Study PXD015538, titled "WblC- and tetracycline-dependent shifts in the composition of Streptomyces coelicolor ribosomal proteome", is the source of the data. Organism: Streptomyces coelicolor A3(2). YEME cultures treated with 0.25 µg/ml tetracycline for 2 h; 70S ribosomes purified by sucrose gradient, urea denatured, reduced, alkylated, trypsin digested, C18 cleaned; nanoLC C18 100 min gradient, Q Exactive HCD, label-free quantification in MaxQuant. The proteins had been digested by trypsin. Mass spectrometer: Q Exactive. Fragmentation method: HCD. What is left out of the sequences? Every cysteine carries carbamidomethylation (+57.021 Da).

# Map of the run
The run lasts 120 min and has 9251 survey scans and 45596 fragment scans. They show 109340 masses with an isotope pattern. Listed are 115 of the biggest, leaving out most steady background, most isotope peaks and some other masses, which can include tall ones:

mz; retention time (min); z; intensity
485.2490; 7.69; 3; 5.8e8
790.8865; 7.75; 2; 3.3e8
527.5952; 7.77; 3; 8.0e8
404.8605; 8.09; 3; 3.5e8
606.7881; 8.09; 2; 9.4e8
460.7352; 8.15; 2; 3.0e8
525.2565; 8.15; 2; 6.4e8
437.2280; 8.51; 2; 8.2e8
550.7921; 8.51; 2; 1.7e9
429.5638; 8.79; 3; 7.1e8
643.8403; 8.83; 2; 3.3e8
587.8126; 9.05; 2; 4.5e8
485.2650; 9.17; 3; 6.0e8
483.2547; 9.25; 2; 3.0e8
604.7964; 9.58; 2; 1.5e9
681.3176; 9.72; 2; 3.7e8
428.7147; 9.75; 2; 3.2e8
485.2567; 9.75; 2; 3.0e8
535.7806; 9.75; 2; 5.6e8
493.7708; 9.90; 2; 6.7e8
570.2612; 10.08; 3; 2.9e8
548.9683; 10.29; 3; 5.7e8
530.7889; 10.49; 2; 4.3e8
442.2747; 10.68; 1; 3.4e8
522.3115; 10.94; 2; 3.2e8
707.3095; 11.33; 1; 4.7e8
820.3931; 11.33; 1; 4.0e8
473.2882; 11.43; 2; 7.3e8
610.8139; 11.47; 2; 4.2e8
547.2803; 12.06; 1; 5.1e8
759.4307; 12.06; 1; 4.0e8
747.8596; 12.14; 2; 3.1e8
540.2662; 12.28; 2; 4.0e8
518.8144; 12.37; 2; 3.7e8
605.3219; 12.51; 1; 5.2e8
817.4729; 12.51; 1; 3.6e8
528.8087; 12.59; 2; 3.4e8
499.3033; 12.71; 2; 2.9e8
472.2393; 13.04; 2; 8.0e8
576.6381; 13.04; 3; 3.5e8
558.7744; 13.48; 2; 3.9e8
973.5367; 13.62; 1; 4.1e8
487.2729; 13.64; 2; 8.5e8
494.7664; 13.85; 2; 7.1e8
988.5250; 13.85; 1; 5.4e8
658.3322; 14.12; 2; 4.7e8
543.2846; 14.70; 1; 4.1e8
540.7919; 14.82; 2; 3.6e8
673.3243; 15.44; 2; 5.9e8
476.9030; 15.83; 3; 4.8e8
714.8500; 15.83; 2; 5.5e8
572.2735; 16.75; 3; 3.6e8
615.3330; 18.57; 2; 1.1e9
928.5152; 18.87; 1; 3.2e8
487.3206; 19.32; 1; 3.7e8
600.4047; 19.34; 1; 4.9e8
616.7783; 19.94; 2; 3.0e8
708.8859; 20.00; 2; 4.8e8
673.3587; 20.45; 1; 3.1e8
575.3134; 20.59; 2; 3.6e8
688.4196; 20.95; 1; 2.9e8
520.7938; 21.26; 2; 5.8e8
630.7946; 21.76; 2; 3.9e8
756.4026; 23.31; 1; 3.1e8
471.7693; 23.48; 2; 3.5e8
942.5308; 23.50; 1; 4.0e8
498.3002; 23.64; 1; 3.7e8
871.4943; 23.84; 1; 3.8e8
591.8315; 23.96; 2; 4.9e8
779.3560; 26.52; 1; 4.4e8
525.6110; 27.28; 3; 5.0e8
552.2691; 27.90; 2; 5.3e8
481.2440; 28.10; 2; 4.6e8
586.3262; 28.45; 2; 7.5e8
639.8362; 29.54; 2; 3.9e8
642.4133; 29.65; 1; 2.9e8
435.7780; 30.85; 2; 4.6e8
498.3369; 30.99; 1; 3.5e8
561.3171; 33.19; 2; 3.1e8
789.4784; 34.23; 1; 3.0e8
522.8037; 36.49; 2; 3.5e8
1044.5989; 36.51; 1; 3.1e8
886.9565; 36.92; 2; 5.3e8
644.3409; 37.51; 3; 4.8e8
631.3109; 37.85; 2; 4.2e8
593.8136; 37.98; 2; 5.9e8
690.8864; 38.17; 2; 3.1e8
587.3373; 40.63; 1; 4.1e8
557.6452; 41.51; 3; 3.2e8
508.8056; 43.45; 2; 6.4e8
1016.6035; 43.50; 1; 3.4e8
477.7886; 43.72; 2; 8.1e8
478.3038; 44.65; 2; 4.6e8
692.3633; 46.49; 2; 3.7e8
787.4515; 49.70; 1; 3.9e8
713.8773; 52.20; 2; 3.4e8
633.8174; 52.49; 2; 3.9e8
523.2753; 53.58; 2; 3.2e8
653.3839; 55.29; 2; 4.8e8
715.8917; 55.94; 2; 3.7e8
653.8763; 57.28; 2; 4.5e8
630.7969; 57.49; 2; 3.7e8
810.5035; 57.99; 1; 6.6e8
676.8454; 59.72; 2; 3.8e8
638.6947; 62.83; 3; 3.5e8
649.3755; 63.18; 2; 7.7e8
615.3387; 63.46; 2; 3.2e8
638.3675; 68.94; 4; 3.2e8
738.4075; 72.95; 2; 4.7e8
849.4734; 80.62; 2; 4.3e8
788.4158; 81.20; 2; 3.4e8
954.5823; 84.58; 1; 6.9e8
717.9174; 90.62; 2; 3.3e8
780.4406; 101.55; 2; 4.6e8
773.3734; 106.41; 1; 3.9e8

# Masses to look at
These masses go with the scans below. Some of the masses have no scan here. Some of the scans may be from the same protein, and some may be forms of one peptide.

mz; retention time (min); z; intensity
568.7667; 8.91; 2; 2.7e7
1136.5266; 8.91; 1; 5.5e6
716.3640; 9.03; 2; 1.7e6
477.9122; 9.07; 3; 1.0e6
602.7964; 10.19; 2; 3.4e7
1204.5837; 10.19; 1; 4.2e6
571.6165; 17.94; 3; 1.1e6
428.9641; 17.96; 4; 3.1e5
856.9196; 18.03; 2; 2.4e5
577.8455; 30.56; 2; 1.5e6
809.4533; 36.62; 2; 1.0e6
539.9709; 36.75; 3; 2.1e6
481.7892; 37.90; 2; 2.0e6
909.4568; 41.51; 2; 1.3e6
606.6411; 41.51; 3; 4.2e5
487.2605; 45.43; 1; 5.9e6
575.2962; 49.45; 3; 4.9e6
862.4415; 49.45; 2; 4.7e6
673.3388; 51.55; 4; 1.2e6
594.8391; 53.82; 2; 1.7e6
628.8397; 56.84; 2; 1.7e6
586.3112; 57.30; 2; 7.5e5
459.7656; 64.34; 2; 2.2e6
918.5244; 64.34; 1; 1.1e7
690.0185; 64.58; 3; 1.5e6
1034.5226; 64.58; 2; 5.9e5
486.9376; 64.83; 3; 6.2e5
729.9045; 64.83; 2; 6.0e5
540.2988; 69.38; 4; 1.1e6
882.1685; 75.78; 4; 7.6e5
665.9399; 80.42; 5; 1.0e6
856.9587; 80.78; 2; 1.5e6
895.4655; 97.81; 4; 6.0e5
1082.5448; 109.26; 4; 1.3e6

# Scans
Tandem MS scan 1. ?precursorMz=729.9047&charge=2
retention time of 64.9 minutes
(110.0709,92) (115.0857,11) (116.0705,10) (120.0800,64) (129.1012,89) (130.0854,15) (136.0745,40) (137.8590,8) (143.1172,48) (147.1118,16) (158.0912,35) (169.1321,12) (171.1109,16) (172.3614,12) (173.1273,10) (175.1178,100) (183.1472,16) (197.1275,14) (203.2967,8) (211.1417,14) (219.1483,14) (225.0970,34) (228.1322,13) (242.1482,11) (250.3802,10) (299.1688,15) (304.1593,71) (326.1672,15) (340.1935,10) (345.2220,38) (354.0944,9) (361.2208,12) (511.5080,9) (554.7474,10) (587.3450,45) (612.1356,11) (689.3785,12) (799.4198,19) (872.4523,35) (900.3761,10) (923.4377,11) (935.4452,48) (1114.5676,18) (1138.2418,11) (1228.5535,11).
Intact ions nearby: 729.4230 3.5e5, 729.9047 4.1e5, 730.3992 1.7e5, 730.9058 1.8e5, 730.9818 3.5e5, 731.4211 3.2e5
Likeliest peptide: VFGLSRPDLELGR, probability 0.90
Source protein: HNH nuclease domain-containing protein (SCO3262, Q9X8D5)
Peak annotations: y1 (175.1178), y3 (345.2220), y5 (587.3450), y7 (799.4198), b3 (304.1593), b8 (872.4523), b10 (1114.5676), y1-17 (158.0912), a2 (219.1483), internal PDL (326.1672), immonium F (120.0800)

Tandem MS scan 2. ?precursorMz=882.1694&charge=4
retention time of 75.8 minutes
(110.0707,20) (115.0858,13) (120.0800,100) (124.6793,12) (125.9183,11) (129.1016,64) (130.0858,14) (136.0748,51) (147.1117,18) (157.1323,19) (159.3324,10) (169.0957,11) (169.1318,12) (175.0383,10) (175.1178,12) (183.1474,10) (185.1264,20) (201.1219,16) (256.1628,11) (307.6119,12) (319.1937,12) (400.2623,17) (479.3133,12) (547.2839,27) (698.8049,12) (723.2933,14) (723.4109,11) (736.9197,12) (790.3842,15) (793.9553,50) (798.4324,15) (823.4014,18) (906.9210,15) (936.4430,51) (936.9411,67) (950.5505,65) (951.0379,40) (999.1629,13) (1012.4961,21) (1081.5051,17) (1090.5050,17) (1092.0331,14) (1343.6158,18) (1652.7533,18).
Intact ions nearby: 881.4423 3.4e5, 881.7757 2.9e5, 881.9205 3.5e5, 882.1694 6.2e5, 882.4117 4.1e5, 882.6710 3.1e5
Likeliest peptide: AAIDAVERGECVAFYPEGTLTRDPDGWPMTAK picked at isotope +2, probability 0.90
Source protein: Acyltransferase (SCO5558, Q9ZBS1)
Peak annotations: y1 (147.1117), y3 (319.1937), y5 (547.2839), y7 (790.3842), y15^2 (823.4014), y17^2 (936.4430), b3 (256.1628), b10 (1012.4961), b15 (1652.7533), y1-18 (129.1016), y1-17 (130.0858), y2-17 (201.1219), a2 (115.0858), immonium F (120.0800), immonium Y (136.0748), y17^2 M+1 (936.9411)

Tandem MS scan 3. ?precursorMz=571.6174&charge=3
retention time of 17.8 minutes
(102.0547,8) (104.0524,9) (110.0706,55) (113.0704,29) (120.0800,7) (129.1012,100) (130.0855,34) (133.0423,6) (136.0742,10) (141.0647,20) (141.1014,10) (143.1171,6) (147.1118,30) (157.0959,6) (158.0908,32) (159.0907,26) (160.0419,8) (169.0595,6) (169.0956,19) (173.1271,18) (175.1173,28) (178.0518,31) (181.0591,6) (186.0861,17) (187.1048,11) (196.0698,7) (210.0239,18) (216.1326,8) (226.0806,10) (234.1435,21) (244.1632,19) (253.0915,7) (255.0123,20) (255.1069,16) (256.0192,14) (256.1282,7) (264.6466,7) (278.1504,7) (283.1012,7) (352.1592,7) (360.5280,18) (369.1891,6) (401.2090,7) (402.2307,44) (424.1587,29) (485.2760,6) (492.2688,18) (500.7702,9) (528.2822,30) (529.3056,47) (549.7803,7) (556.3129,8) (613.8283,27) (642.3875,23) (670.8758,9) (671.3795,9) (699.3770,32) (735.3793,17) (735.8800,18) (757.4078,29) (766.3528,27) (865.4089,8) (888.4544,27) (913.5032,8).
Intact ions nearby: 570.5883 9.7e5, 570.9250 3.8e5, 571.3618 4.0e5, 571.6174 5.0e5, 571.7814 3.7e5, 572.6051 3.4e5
Likeliest peptide: ENGWDVNDRGRVPAK, probability 0.85 or anything else, probability 0.15
Source protein: Lsr2-like protein (SCO3375, Q9X8N1)
Peak annotations: y1 (147.1118), y10^2 (556.3129), y11^2 (613.8283), y13^2 (735.3793), y1-18 (129.1012), y1-17 (130.0855), b2-18 (226.0806), b3-18 (283.1012), a1 (102.0547), immonium W (159.0907), y13^2 M+1 (735.8800)

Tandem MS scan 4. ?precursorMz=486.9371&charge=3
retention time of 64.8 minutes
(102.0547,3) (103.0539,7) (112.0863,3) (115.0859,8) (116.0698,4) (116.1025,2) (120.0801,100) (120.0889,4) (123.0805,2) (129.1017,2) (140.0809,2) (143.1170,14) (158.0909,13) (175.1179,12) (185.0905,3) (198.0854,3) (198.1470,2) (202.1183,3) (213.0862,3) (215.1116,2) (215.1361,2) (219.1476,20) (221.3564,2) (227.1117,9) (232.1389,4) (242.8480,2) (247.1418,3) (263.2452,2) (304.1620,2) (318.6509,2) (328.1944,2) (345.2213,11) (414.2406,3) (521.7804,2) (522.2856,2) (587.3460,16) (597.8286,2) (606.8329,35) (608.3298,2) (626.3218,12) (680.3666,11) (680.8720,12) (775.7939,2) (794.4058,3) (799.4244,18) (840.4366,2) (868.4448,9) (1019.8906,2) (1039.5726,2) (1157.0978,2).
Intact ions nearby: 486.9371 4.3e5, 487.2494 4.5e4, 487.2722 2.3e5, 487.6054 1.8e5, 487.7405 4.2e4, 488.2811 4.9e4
The same neutral mass as scan 1, in a different charge state and at about the same time. The peaks in common include that scan's b3, y1, y3, y5 and y7.
Likeliest peptide: VFGLSRPDLELGR, probability 0.99
Source protein: HNH nuclease domain-containing protein (SCO3262, Q9X8D5)
Peak annotations: y1 (175.1179), y2 (232.1389), y3 (345.2213), y5 (587.3460), y7 (799.4244), y9^2 (521.7804), y11^2 (606.8329), y12^2 (680.3666), b2 (247.1418), b3 (304.1620), y1-17 (158.0909), y2-17 (215.1116), y3-17 (328.1944), y11-18^2 (597.8286), a2 (219.1476), internal PD-28 (185.0905), internal PD (213.0862), internal GLSR (414.2406), immonium E (102.0547), immonium R-17 (112.0863), immonium F (120.0801), y9^2 M+1 (522.2856), y12^2 M+1 (680.8720)

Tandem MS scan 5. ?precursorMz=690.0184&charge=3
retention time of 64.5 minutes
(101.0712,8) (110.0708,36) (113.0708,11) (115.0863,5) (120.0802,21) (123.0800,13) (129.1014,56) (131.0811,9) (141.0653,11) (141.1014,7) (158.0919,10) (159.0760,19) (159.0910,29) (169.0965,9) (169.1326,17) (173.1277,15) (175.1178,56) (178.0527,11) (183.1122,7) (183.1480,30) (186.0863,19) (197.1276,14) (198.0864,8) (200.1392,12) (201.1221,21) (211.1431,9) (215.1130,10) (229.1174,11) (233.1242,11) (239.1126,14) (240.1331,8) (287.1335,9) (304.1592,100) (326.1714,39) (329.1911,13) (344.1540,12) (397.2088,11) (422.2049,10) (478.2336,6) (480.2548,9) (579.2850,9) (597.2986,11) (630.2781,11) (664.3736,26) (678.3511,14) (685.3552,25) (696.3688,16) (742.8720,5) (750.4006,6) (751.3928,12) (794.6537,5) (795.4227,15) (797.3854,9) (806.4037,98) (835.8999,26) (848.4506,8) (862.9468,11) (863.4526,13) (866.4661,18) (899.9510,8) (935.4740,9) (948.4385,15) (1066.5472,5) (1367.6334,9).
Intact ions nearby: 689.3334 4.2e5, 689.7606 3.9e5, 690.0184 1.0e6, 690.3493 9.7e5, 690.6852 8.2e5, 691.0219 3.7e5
Likeliest peptide: GTGQIPVYRESTDALSAFR, probability 0.90
Source protein: Acyltransferase (SCO5558, Q9ZBS1)
Peak annotations: y1 (175.1178), y4 (480.2548), y6 (664.3736), y14^2 (806.4037), y15^2 (862.9468), b2 (159.0760), b4 (344.1540), y1-17 (158.0919), b2-18 (141.0653), b3-18 (198.0864), a2 (131.0811), internal TGQ (287.1335), immonium Q (101.0712), immonium F (120.0802), y15^2 M+1 (863.4526)

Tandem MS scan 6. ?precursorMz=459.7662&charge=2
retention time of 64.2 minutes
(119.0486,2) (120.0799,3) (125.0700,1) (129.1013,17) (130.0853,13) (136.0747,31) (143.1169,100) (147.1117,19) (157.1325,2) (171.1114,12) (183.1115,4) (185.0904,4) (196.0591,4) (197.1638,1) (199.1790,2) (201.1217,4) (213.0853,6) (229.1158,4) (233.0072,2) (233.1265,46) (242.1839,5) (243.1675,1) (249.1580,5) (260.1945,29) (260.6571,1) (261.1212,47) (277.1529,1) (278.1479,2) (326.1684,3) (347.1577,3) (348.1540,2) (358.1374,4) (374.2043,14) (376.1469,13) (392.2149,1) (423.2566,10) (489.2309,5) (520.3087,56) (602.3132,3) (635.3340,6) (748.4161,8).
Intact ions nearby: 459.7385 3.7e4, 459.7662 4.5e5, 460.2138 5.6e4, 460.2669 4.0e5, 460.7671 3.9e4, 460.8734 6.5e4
Likeliest peptide: GLLDPYLK, probability 0.99
Source protein: Lsr2-like protein (SCO3375, Q9X8N1)
Peak annotations: y1 (147.1117), y2 (260.1945), y3 (423.2566), y4 (520.3087), y4^2 (260.6571), y5 (635.3340), y6 (748.4161), b2 (171.1114), y1-18 (129.1013), y1-17 (130.0853), y2-18 (242.1839), y2-17 (243.1675), a2 (143.1169), internal DP-28 (185.0904), internal LD-28 (201.1217), internal DP (213.0853), internal LD (229.1158), internal PY-28 (233.1265), internal YL-28 (249.1580), internal PY (261.1212), internal YL (277.1529), internal LDP (326.1684), internal PYL (374.2043), internal DPY (376.1469), internal LDPY (489.2309), immonium Y (136.0747)

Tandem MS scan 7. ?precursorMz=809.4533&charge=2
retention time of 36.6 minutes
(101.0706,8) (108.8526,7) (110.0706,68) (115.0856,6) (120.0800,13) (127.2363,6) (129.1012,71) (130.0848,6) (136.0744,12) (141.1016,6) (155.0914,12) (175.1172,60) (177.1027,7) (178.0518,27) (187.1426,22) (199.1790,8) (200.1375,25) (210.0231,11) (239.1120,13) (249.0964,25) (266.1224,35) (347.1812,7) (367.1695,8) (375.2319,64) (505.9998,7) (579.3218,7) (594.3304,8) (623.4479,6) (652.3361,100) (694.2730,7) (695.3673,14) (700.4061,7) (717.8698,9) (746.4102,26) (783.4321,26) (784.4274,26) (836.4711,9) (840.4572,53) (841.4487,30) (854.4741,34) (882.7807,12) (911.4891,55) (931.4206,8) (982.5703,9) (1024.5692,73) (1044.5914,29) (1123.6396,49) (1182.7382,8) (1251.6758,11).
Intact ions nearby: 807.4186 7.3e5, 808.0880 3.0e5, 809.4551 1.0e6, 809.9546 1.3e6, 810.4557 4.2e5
Likeliest peptide: KTHQVLAGPPVDLSR, probability 0.99
Source protein: Acyltransferase (SCO5558, Q9ZBS1)
Peak annotations: y1 (175.1172), y3 (375.2319), y7 (783.4321), y8 (840.4572), y9 (911.4891), y10 (1024.5692), y11 (1123.6396), b5 (594.3304), internal THQ (367.1695), immonium Q (101.0706), immonium H (110.0706)

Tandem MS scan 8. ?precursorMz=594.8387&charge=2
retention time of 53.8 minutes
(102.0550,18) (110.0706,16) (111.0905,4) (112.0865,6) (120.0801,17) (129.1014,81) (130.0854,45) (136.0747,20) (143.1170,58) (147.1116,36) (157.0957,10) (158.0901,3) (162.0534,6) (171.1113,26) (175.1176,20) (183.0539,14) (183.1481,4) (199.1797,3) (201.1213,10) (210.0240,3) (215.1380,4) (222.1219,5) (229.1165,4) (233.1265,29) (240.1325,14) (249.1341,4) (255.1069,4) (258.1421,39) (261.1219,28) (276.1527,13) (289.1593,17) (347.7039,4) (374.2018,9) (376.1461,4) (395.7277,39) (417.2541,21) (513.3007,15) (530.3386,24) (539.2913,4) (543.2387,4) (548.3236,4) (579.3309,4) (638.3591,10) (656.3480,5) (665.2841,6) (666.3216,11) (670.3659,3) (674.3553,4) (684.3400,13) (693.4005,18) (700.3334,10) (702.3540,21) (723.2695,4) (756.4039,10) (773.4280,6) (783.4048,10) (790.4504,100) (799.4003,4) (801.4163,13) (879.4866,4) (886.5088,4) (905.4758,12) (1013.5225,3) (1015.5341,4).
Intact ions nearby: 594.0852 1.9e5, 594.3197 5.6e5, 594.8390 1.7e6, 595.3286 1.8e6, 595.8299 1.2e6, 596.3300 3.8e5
Against scan 6, this peptide measures about 270.14 Da heavier. Shared peaks include scan 6's b2. Shifted by that mass, divided by the ion's charge: scan 6's y1 to 417.2541 (y4 here), y2 to 530.3386 (y5 here), y3 to 693.4005 (y6 here), y4 to 790.4504 (y7 here), y4^2 to 395.7277 (y7^2 here).
Likeliest peptide: GLLDPYLKGGR, probability 0.99
Source protein: Lsr2-like protein (SCO3375, Q9X8N1)
Peak annotations: y1 (175.1176), y3 (289.1593), y4 (417.2541), y5 (530.3386), y6 (693.4005), y7 (790.4504), y7^2 (395.7277), y8 (905.4758), b2 (171.1113), y1-17 (158.0901), y7-17 (773.4280), a2 (143.1170), internal PYL (374.2018), internal DPY (376.1461), immonium R-17 (112.0865), immonium Y (136.0747)

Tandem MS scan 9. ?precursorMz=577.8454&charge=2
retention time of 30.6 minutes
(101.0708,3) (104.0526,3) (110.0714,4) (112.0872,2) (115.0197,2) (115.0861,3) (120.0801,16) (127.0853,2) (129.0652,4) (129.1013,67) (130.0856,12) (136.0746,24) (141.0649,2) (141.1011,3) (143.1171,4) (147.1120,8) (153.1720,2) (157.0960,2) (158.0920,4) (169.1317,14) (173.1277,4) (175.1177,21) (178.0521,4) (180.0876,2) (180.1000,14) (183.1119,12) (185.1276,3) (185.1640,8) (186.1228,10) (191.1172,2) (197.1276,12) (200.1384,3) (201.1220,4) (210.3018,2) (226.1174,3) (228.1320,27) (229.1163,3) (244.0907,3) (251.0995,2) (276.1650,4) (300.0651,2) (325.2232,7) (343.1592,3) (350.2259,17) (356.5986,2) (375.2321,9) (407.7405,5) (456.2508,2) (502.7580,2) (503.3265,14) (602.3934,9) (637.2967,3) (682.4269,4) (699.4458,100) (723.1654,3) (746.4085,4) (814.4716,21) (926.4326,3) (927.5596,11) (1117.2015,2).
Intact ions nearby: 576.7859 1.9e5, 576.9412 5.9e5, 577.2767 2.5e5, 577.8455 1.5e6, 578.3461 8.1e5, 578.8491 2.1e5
Likeliest peptide: AGVIDPVKVTR, probability 0.99
Source protein: Chaperonin GroEL 1 (groEL1, P40171)
Peak annotations: y1 (175.1177), y2 (276.1650), y3 (375.2321), y4 (503.3265), y5 (602.3934), y6 (699.4458), y6^2 (350.2259), y7 (814.4716), y7^2 (407.7405), y8 (927.5596), b2 (129.0652), b3 (228.1320), y1-17 (158.0920), a2 (101.0708), a3 (200.1384), internal GV-28 (129.1013), internal GV (157.0960), internal PV-28 (169.1317), internal VT-28 (173.1277), internal VT-18 (183.1119), internal PV (197.1276), internal VT (201.1220), internal ID (229.1163), internal PVK (325.2232), immonium R-17 (112.0872)

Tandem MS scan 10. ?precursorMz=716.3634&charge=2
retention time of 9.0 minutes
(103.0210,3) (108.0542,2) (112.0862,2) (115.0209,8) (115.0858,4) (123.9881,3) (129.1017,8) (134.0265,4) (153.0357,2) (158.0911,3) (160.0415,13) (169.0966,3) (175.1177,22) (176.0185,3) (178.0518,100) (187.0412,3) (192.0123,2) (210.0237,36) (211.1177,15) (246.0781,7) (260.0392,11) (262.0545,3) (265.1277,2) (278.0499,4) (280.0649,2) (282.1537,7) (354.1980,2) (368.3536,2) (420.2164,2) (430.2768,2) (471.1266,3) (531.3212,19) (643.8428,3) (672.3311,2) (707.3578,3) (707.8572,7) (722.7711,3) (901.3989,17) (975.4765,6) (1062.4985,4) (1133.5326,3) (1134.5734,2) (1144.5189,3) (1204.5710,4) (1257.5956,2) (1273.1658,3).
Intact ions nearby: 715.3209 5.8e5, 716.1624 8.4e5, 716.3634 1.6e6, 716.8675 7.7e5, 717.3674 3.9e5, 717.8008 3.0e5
Likeliest peptide: ARAASGGSQDTAAIR, probability 0.99
Source protein: Lsr2-like protein (SCO3375, Q9X8N1)
Peak annotations: y1 (175.1177), y4 (430.2768), y5 (531.3212), y10 (975.4765), y11 (1062.4985), y12 (1133.5326), y13 (1204.5710), b10 (901.3989), b13 (1144.5189), b14 (1257.5956), y1-17 (158.0911), y14-17^2 (672.3311), b2-17 (211.1177), b3-17 (282.1537), precursor-18^2 (707.3578), precursor-17^2 (707.8572), immonium R-17 (112.0862)

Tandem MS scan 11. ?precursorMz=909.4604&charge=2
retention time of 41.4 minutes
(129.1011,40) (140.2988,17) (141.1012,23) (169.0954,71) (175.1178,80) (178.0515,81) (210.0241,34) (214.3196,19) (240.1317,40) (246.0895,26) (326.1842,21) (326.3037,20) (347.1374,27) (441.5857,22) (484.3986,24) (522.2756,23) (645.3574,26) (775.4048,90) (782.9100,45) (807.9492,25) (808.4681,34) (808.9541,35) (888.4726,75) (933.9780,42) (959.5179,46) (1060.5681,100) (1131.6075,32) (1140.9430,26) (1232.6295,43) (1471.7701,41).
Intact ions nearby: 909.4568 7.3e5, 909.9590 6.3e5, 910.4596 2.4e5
Likeliest peptide: MNTPAATATALTTGQAAAR, probability 0.90
Source protein: Rhodanese domain-containing protein (SCO0621, Q9RD61)
Peak annotations: y1 (175.1178), y8 (775.4048), y9 (888.4726), y10 (959.5179), y11 (1060.5681), y12 (1131.6075), y13 (1232.6295), y16 (1471.7701), b2 (246.0895), b3 (347.1374), y11-17^2 (522.2756), internal PA-28 (141.1012), internal PA (169.0954), internal PAA (240.1317)

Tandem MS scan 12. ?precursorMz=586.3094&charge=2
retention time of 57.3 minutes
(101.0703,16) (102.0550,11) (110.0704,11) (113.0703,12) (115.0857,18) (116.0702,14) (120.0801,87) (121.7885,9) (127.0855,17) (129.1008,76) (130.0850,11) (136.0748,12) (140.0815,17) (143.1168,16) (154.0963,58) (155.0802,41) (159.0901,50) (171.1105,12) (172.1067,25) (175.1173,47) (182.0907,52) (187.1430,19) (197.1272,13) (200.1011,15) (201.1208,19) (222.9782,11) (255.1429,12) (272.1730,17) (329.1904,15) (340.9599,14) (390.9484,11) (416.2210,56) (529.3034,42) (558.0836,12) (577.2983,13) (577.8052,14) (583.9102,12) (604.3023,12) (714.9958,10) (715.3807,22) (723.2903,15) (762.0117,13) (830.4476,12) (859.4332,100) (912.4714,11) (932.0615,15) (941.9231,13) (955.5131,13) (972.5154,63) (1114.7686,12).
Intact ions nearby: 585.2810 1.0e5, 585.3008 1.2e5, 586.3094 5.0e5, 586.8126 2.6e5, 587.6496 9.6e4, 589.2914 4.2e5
Likeliest peptide: QAIGSWLSGPR, probability 0.99
Source protein: Integral membrane protein (SCO2197, Q9S2N9)
Peak annotations: y1 (175.1173), y3 (329.1904), y4 (416.2210), y5 (529.3034), y6 (715.3807), y8 (859.4332), y9 (972.5154), b2 (200.1011), y2-17 (255.1429), b2-18 (182.0907), a1 (101.0703), a2 (172.1067), precursor-18^2 (577.2983), internal GP-28 (127.0855), internal IG-28 (143.1168), internal GP (155.0802), internal IG (171.1105), internal LS (201.1208), immonium W (159.0901), precursor-18^2 M+1 (577.8052)

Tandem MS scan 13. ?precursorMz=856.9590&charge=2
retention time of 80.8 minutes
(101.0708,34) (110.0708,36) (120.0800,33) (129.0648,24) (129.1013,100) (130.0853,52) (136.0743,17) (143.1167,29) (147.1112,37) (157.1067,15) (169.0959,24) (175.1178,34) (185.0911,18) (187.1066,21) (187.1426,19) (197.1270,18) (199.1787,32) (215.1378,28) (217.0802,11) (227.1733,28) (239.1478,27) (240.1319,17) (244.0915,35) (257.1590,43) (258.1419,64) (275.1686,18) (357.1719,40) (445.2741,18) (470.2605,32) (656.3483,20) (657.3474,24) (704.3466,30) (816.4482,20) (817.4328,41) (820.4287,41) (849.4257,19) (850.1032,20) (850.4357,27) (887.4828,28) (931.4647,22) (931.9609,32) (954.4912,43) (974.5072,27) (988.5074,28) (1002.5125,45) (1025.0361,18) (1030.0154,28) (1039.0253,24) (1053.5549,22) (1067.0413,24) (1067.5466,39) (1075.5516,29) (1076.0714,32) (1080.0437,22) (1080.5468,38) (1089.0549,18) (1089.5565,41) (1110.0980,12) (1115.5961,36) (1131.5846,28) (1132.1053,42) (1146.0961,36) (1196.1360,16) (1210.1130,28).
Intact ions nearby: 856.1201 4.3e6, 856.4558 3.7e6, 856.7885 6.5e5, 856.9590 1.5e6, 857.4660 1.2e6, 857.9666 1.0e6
Likeliest peptide: DALGLLKDREQVAER, probability 0.55 or GISAFHRNTGPLMRR, probability 0.05 or anything else, probability 0.40
Different peptides fit this precursor.
Source protein: Membrane protein (SCO5299, Q9XAE8), if the peptide is right
Peak annotations for the first candidate: y1 (175.1178), y7 (887.4828), y8 (1002.5125), b4 (357.1719), b5 (470.2605), y1-18 (157.1067), immonium Q (101.0708)

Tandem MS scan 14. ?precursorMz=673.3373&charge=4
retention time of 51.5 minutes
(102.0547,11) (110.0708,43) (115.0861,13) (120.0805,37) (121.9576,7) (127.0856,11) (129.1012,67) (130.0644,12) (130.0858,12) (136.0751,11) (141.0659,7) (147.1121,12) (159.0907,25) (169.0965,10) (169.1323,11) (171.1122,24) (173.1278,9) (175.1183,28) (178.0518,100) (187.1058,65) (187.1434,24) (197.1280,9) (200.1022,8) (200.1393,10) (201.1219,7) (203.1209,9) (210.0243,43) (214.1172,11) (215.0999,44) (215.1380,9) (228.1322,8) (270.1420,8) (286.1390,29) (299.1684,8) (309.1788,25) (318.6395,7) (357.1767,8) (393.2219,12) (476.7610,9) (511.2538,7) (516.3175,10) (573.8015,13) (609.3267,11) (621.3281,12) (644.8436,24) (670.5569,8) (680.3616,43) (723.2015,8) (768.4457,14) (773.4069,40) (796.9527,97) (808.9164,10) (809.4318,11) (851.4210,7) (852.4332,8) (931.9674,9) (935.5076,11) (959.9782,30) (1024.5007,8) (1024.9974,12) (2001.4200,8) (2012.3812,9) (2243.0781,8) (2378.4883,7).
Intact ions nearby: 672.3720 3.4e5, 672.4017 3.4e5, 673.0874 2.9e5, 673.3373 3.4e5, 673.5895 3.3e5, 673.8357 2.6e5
Likeliest peptide: DVAAATLEGGTSAWAAAGHPVERPAGAR picked at isotope +1, probability 0.99
Source protein: Rhodanese domain-containing protein (SCO0621, Q9RD61)
Peak annotations: y1 (175.1183), y9^2 (476.7610), y11^2 (573.8015), y12^2 (609.3267), y13^2 (644.8436), y14^2 (680.3616), y15^2 (773.4069), y16^2 (808.9164), y17^2 (852.4332), y20^2 (959.9782), y21^2 (1024.5007), b2 (215.0999), b3 (286.1390), b4 (357.1767), y9-17 (935.5076), b6-18 (511.2538), a2 (187.1058), internal AAG (200.1022), internal AAA (214.1172), immonium E (102.0547), immonium H (110.0708), immonium W (159.0907), y21^2 M+1 (1024.9974)

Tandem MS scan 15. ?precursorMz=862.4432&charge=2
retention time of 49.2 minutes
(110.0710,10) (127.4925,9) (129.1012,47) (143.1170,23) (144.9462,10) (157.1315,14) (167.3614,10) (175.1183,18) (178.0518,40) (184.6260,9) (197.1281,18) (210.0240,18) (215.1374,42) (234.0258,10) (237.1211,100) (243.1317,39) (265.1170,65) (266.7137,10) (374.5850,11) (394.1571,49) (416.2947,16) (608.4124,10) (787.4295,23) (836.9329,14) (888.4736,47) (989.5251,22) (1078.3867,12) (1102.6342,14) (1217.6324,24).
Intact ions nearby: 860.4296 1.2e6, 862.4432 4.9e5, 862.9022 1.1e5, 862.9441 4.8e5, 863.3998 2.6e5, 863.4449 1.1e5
Likeliest peptide: TYEIDLTTANADKLR, probability 0.99
Source protein: Lsr2-like protein (SCO3375, Q9X8N1)
Peak annotations: y1 (175.1183), y3 (416.2947), y7 (787.4295), y8 (888.4736), y9 (989.5251), y10 (1102.6342), y11 (1217.6324), b2 (265.1170), b3 (394.1571), a2 (237.1211), internal LT-18 (197.1281), internal LT (215.1374), internal EI (243.1317)

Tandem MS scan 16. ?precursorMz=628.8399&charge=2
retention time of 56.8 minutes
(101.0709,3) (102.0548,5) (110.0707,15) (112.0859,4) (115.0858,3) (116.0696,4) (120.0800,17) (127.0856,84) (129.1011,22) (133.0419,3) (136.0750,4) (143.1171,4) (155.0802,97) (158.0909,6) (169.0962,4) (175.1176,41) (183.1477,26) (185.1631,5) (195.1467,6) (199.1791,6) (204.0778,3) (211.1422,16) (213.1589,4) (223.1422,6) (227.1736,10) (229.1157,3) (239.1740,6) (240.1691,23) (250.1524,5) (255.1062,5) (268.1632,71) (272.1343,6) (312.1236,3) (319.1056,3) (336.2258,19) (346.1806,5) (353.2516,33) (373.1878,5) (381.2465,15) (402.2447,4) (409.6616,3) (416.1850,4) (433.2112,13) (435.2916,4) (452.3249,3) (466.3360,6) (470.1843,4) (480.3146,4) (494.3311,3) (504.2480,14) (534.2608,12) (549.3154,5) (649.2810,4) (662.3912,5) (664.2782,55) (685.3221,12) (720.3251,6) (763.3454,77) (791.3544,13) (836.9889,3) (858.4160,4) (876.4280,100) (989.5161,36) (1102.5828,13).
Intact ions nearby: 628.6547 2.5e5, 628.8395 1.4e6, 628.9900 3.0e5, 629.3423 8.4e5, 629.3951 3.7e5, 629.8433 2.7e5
Likeliest peptide: GPLLLVCASGNR, probability 0.99
Source protein: Rhodanese domain-containing protein (SCO0621, Q9RD61)
Peak annotations: y1 (175.1176), y3 (346.1806), y4 (433.2112), y5 (504.2480), y6 (664.2782), y7 (763.3454), y8 (876.4280), y9 (989.5161), b2 (155.0802), b3 (268.1632), b4 (381.2465), b5 (494.3311), y1-17 (158.0909), y2-17 (272.1343), y4-17 (416.1850), y8-18 (858.4160), b3-18 (250.1524), a2 (127.0856), a3 (240.1691), a4 (353.2516), a5 (466.3360), internal PL-28 (183.1477), internal LV-28 (185.1631), internal LL-28 (199.1791), internal PL (211.1422), internal LV (213.1589), internal LL (227.1736), internal CAS (319.1056), internal LVC (373.1878), immonium R-17 (112.0859), immonium C(cam) (133.0419)
Another precursor seems to contribute: EVTFHAPLVVAADGNSTR, charge 3, m/z 628.66; its peaks: b2 (229.1157), y5 (534.2608), y6 (649.2810), b6 (685.3221), y7 (720.3251), y8 (791.3544), y11 (1102.5828)

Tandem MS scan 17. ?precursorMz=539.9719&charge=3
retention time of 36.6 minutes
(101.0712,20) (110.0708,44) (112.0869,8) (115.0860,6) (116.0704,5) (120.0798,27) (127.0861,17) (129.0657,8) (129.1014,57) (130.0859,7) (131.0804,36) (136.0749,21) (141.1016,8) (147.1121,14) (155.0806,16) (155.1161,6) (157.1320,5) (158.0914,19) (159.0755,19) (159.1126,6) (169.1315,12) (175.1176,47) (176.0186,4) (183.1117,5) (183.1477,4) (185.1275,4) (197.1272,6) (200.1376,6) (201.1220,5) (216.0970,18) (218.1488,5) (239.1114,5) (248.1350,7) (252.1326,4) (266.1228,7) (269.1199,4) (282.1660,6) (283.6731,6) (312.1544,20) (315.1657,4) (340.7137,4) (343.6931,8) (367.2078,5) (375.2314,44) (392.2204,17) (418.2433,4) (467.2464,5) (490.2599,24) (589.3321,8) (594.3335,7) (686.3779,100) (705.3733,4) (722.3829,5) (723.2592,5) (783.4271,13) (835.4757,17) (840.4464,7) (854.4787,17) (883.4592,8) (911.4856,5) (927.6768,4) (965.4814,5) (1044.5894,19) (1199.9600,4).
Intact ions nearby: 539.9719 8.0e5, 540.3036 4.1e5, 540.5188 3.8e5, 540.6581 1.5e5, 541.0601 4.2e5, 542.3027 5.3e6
The same neutral mass as scan 7, in a different charge state and at about the same time. Shared peaks include that scan's b5, y1, y3, y7, y8 and y9.
Likeliest peptide: KTHQVLAGPPVDLSR, probability 0.99
Source protein: Acyltransferase (SCO5558, Q9ZBS1)
Peak annotations: y1 (175.1176), y3 (375.2314), y4 (490.2599), y5 (589.3321), y6 (686.3779), y6^2 (343.6931), y7 (783.4271), y7^2 (392.2204), y8 (840.4464), y9 (911.4856), b3 (367.2078), b4^2 (248.1350), b5 (594.3335), b8 (835.4757), b8^2 (418.2433), b14^2 (722.3829), y1-17 (158.0914), internal GP-28 (127.0861), internal AG (129.0657), internal GP (155.0806), internal LA-28 (157.1320), internal PV-28 (169.1315), internal LS-18 (183.1117), internal LA (185.1275), internal PV (197.1272), internal LS (201.1220), internal TH (239.1114), internal GPP (252.1326), internal HQ (266.1228), internal PVD (312.1544), immonium Q (101.0712), immonium H (110.0708), immonium R-17 (112.0869)

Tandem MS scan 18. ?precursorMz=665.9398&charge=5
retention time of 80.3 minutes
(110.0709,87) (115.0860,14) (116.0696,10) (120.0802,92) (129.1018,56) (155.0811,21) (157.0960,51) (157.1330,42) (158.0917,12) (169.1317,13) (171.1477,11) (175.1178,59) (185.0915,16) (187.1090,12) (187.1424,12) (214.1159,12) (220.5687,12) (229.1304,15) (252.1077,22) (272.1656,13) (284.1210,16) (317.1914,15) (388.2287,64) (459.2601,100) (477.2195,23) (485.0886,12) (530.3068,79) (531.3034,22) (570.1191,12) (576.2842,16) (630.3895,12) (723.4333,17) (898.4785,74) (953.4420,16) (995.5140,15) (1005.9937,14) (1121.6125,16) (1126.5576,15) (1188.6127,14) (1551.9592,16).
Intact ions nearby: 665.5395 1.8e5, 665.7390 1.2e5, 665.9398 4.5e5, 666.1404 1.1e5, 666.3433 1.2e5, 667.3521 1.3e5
Likeliest peptide: SPGEFAGGHLPGAHNVPLERLDEAAGTLAAAAAR picked at isotope +2, probability 0.90
Source protein: Rhodanese domain-containing protein (SCO0621, Q9RD61)
Peak annotations: y1 (175.1178), y3 (317.1914), y4 (388.2287), y5 (459.2601), y6 (530.3068), y18^2 (898.4785), b2 (185.0915), b10 (953.4420), b10^2 (477.2195), b22^2 (1126.5576), y1-17 (158.0917), y2-17 (229.1304), a2 (157.0960), a3 (214.1159), internal PG (155.0811), internal HN (252.1077), internal PGE (284.1210), internal PGAHNV (576.2842), immonium H (110.0709), immonium F (120.0802)

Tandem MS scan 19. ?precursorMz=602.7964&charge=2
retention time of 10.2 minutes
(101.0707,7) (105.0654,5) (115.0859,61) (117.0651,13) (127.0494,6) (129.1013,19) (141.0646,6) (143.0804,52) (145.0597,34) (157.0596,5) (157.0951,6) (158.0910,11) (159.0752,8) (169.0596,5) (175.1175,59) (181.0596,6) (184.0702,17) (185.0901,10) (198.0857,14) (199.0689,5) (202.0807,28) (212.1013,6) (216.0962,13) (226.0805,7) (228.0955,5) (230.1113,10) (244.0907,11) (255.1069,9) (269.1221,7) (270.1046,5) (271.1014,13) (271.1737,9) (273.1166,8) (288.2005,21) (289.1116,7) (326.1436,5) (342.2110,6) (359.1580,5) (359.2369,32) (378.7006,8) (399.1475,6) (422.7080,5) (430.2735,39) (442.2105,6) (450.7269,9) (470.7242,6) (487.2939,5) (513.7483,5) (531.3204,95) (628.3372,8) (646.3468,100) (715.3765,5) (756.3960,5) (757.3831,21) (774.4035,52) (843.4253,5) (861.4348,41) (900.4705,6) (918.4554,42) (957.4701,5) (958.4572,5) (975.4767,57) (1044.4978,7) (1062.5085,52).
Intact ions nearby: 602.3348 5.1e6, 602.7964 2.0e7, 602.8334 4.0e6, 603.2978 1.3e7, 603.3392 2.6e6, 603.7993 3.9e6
Compared with scan 10, the neutral mass is about 227.13 Da lighter. Shared peaks include scan 10's y1, y4, y5, y10 and y11.
Likeliest peptide: AASGGSQDTAAIR, probability 0.99
Source protein: Lsr2-like protein (SCO3375, Q9X8N1)
Peak annotations: y1 (175.1175), y2 (288.2005), y3 (359.2369), y4 (430.2735), y5 (531.3204), y6 (646.3468), y7 (774.4035), y8 (861.4348), y9 (918.4554), y10 (975.4767), y11 (1062.5085), b2 (143.0804), b3 (230.1113), y1-17 (158.0910), y2-17 (271.1737), y3-17 (342.2110), y6-18 (628.3372), y7-18 (756.3960), y7-17 (757.3831), y7-18^2 (378.7006), y8-18 (843.4253), y8-17^2 (422.7080), y9-18^2 (450.7269), y10-18 (957.4701), y10-17 (958.4572), y11-18 (1044.4978), b3-18 (212.1013), b4-18 (269.1221), b5-18 (326.1436), a2 (115.0859), internal SG-28 (117.0651), internal SG-18 (127.0494), internal AS-18 (141.0646), internal SG (145.0597), internal AS (159.0752), internal SGG-18 (184.0702), internal SQ-18 (198.0857), internal SGG (202.0807), internal SQ (216.0962), internal QD (244.0907), internal GSQ-18 (255.1069), internal GSQ (273.1166), internal SGGS (289.1116), immonium Q (101.0707)

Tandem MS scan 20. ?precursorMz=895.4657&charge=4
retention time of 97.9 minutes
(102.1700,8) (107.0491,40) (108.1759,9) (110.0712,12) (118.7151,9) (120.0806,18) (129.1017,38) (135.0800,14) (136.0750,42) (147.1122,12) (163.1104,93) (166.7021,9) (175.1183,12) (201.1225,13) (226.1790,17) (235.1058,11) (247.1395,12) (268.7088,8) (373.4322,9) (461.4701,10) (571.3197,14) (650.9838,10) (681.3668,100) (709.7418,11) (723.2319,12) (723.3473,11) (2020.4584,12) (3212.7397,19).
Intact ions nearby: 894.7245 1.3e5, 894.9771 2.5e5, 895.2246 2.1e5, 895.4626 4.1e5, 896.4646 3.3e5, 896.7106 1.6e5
Likeliest peptide: no confident match

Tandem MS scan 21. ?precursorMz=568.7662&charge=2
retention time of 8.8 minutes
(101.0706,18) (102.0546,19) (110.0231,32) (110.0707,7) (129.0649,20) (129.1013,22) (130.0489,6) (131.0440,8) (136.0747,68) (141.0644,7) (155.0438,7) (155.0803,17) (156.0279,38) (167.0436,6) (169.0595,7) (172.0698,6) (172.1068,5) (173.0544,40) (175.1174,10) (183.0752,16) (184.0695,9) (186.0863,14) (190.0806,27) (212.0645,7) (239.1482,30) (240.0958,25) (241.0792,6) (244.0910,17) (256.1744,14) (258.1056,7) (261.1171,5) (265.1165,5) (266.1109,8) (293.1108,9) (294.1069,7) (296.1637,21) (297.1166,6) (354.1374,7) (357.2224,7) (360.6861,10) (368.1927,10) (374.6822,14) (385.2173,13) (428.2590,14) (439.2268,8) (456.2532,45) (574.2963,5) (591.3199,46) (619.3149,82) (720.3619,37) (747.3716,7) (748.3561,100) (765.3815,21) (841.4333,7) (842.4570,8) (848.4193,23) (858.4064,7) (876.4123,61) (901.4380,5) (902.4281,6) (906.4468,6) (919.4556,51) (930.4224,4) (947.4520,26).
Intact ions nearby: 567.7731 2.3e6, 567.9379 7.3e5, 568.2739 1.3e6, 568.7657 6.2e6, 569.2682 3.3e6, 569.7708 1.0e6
Likeliest peptide: VREAYEQANG, probability 0.99
Source protein: Lsr2-like protein (SCO3375, Q9X8N1)
Peak annotations: y2 (190.0806), y3 (261.1171), b2 (256.1744), b3 (385.2173), b4 (456.2532), b5 (619.3149), b6 (748.3561), b6^2 (374.6822), b7 (876.4123), b8 (947.4520), y2-18 (172.0698), y2-17 (173.0544), y3-17 (244.0910), b2-17 (239.1482), b3-17 (368.1927), b4-17 (439.2268), b7-18 (858.4064), b8-17 (930.4224), a3 (357.2224), a4 (428.2590), a5 (591.3199), a6 (720.3619), a7 (848.4193), a8 (919.4556), internal AN (186.0863), internal EQ-18 (240.0958), internal EQ (258.1056), internal YE-28 (265.1165), internal YE (293.1108), immonium Q (101.0706), immonium E (102.0546), immonium Y (136.0747)

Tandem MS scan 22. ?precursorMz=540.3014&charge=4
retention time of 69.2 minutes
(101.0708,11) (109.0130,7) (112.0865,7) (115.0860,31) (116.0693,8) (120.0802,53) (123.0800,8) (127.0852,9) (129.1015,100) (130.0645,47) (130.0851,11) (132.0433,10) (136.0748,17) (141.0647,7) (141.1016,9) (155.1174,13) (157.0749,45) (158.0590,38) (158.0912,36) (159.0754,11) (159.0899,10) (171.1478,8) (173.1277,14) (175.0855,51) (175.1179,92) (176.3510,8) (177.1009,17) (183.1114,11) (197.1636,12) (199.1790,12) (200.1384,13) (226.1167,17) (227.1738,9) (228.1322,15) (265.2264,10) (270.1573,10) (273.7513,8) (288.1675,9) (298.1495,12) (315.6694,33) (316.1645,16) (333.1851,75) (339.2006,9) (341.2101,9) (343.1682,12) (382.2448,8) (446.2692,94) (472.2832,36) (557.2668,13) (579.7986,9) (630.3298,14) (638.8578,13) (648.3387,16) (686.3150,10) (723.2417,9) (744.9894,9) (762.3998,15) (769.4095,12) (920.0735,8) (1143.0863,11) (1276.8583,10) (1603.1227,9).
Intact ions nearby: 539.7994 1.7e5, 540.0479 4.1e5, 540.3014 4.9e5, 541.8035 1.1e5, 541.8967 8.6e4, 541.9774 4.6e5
Likeliest peptide: unidentified

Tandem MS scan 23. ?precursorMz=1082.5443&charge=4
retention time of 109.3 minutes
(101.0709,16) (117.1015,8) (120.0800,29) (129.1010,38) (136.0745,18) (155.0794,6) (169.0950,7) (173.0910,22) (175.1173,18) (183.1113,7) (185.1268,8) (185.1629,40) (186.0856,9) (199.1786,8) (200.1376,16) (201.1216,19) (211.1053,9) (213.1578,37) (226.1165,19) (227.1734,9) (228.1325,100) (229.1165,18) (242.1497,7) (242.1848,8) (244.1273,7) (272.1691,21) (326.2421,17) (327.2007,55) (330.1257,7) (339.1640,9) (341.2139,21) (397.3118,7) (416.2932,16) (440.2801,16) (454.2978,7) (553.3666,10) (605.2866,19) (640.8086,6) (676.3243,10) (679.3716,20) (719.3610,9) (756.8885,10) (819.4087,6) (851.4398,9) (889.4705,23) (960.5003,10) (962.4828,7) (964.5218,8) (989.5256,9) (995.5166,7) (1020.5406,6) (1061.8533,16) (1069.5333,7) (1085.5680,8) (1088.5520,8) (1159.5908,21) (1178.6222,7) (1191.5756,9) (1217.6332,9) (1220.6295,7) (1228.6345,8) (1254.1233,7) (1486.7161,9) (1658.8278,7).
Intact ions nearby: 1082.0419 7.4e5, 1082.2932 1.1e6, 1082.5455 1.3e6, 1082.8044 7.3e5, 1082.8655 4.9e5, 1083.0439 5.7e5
Likeliest peptide: VQVLLVDDLDGGEADETVTFALDGKTYEIDLTTANADKLR picked at isotope +3, probability 0.60 or anything else, probability 0.40
Source protein: Lsr2-like protein (SCO3375, Q9X8N1), if the peptide is right
Peak annotations: y1 (175.1173), y3 (416.2932), y9 (989.5256), y11 (1217.6332), y22^2 (1228.6345), y22^3 (819.4087), b2 (228.1325), b3 (327.2007), b4 (440.2801), b5 (553.3666), y10-17 (1085.5680), b2-17 (211.1053), a2 (200.1376), internal VLL (326.2421), internal VDD (330.1257), internal QVL (341.2139), internal QVLL (454.2978), immonium Q (101.0709), immonium F (120.0800), immonium Y (136.0745)

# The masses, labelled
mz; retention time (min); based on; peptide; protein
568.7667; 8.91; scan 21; VREAYEQANG; Lsr2-like protein (Q9X8N1)
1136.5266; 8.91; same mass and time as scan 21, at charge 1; VREAYEQANG; Lsr2-like protein (Q9X8N1)
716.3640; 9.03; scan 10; ARAASGGSQDTAAIR; Lsr2-like protein (Q9X8N1)
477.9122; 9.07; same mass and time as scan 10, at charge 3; ARAASGGSQDTAAIR; Lsr2-like protein (Q9X8N1)
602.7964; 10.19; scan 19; AASGGSQDTAAIR; Lsr2-like protein (Q9X8N1)
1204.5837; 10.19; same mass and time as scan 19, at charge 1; AASGGSQDTAAIR; Lsr2-like protein (Q9X8N1)
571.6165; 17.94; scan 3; ENGWDVNDRGRVPAK; Lsr2-like protein (Q9X8N1)
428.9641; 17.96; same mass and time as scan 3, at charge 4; ENGWDVNDRGRVPAK; Lsr2-like protein (Q9X8N1)
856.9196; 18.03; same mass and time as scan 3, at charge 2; ENGWDVNDRGRVPAK; Lsr2-like protein (Q9X8N1)
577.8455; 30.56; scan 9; AGVIDPVKVTR; groEL1
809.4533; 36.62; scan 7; KTHQVLAGPPVDLSR; Acyltransferase (Q9ZBS1)
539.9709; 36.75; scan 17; KTHQVLAGPPVDLSR; Acyltransferase (Q9ZBS1)
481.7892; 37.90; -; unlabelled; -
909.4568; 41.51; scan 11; MNTPAATATALTTGQAAAR; Rhodanese domain-containing protein (Q9RD61)
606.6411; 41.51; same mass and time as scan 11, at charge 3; MNTPAATATALTTGQAAAR; Rhodanese domain-containing protein (Q9RD61)
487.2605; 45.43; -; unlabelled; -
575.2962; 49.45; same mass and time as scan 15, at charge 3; TYEIDLTTANADKLR; Lsr2-like protein (Q9X8N1)
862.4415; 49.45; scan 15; TYEIDLTTANADKLR; Lsr2-like protein (Q9X8N1)
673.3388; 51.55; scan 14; DVAAATLEGGTSAWAAAGHPVERPAGAR picked at isotope +1; Rhodanese domain-containing protein (Q9RD61)
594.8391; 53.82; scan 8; GLLDPYLKGGR; Lsr2-like protein (Q9X8N1)
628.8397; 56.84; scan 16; GPLLLVCASGNR; Rhodanese domain-containing protein (Q9RD61)
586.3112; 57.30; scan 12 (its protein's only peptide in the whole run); QAIGSWLSGPR; Integral membrane protein (Q9S2N9) (rests on one peptide)
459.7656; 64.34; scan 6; GLLDPYLK; Lsr2-like protein (Q9X8N1)
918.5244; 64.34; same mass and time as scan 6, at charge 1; GLLDPYLK; Lsr2-like protein (Q9X8N1)
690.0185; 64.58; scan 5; GTGQIPVYRESTDALSAFR; Acyltransferase (Q9ZBS1)
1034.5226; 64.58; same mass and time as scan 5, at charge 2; GTGQIPVYRESTDALSAFR; Acyltransferase (Q9ZBS1)
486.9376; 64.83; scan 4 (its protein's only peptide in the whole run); VFGLSRPDLELGR; HNH nuclease domain-containing protein (Q9X8D5) (rests on one peptide)
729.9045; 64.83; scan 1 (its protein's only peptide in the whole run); VFGLSRPDLELGR; HNH nuclease domain-containing protein (Q9X8D5) (rests on one peptide)
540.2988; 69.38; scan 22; unlabelled; -
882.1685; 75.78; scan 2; AAIDAVERGECVAFYPEGTLTRDPDGWPMTAK picked at isotope +2; Acyltransferase (Q9ZBS1)
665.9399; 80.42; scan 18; SPGEFAGGHLPGAHNVPLERLDEAAGTLAAAAAR picked at isotope +2; Rhodanese domain-containing protein (Q9RD61)
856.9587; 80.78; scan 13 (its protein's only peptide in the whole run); DALGLLKDREQVAER (uncertain); Membrane protein (Q9XAE8), if the peptide is right (rests on one peptide)
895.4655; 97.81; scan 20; unlabelled; -
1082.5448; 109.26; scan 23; VQVLLVDDLDGGEADETVTFALDGKTYEIDLTTANADKLR picked at isotope +3 (uncertain); Lsr2-like protein (Q9X8N1), if the peptide is right

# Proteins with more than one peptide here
- Scans 2, 5, 7 and 17: 3 peptides of Acyltransferase (SCO5558, Q9ZBS1). These scans cover residues 87-137 and 176-190 of its 264 residues.
- Scans 3, 6, 8, 10, 15, 19 and 21: 7 peptides of Lsr2-like protein (SCO3375, Q9X8N1). These scans cover residues 30-55, 68-82 and 87-111 of its 111 residues. Scan 23 may belong here too.
- Scans 11, 14, 16 and 18: 4 peptides of Rhodanese domain-containing protein (SCO0621, Q9RD61). These scans cover residues 1-19, 30-75 and 87-114 of its 194 residues.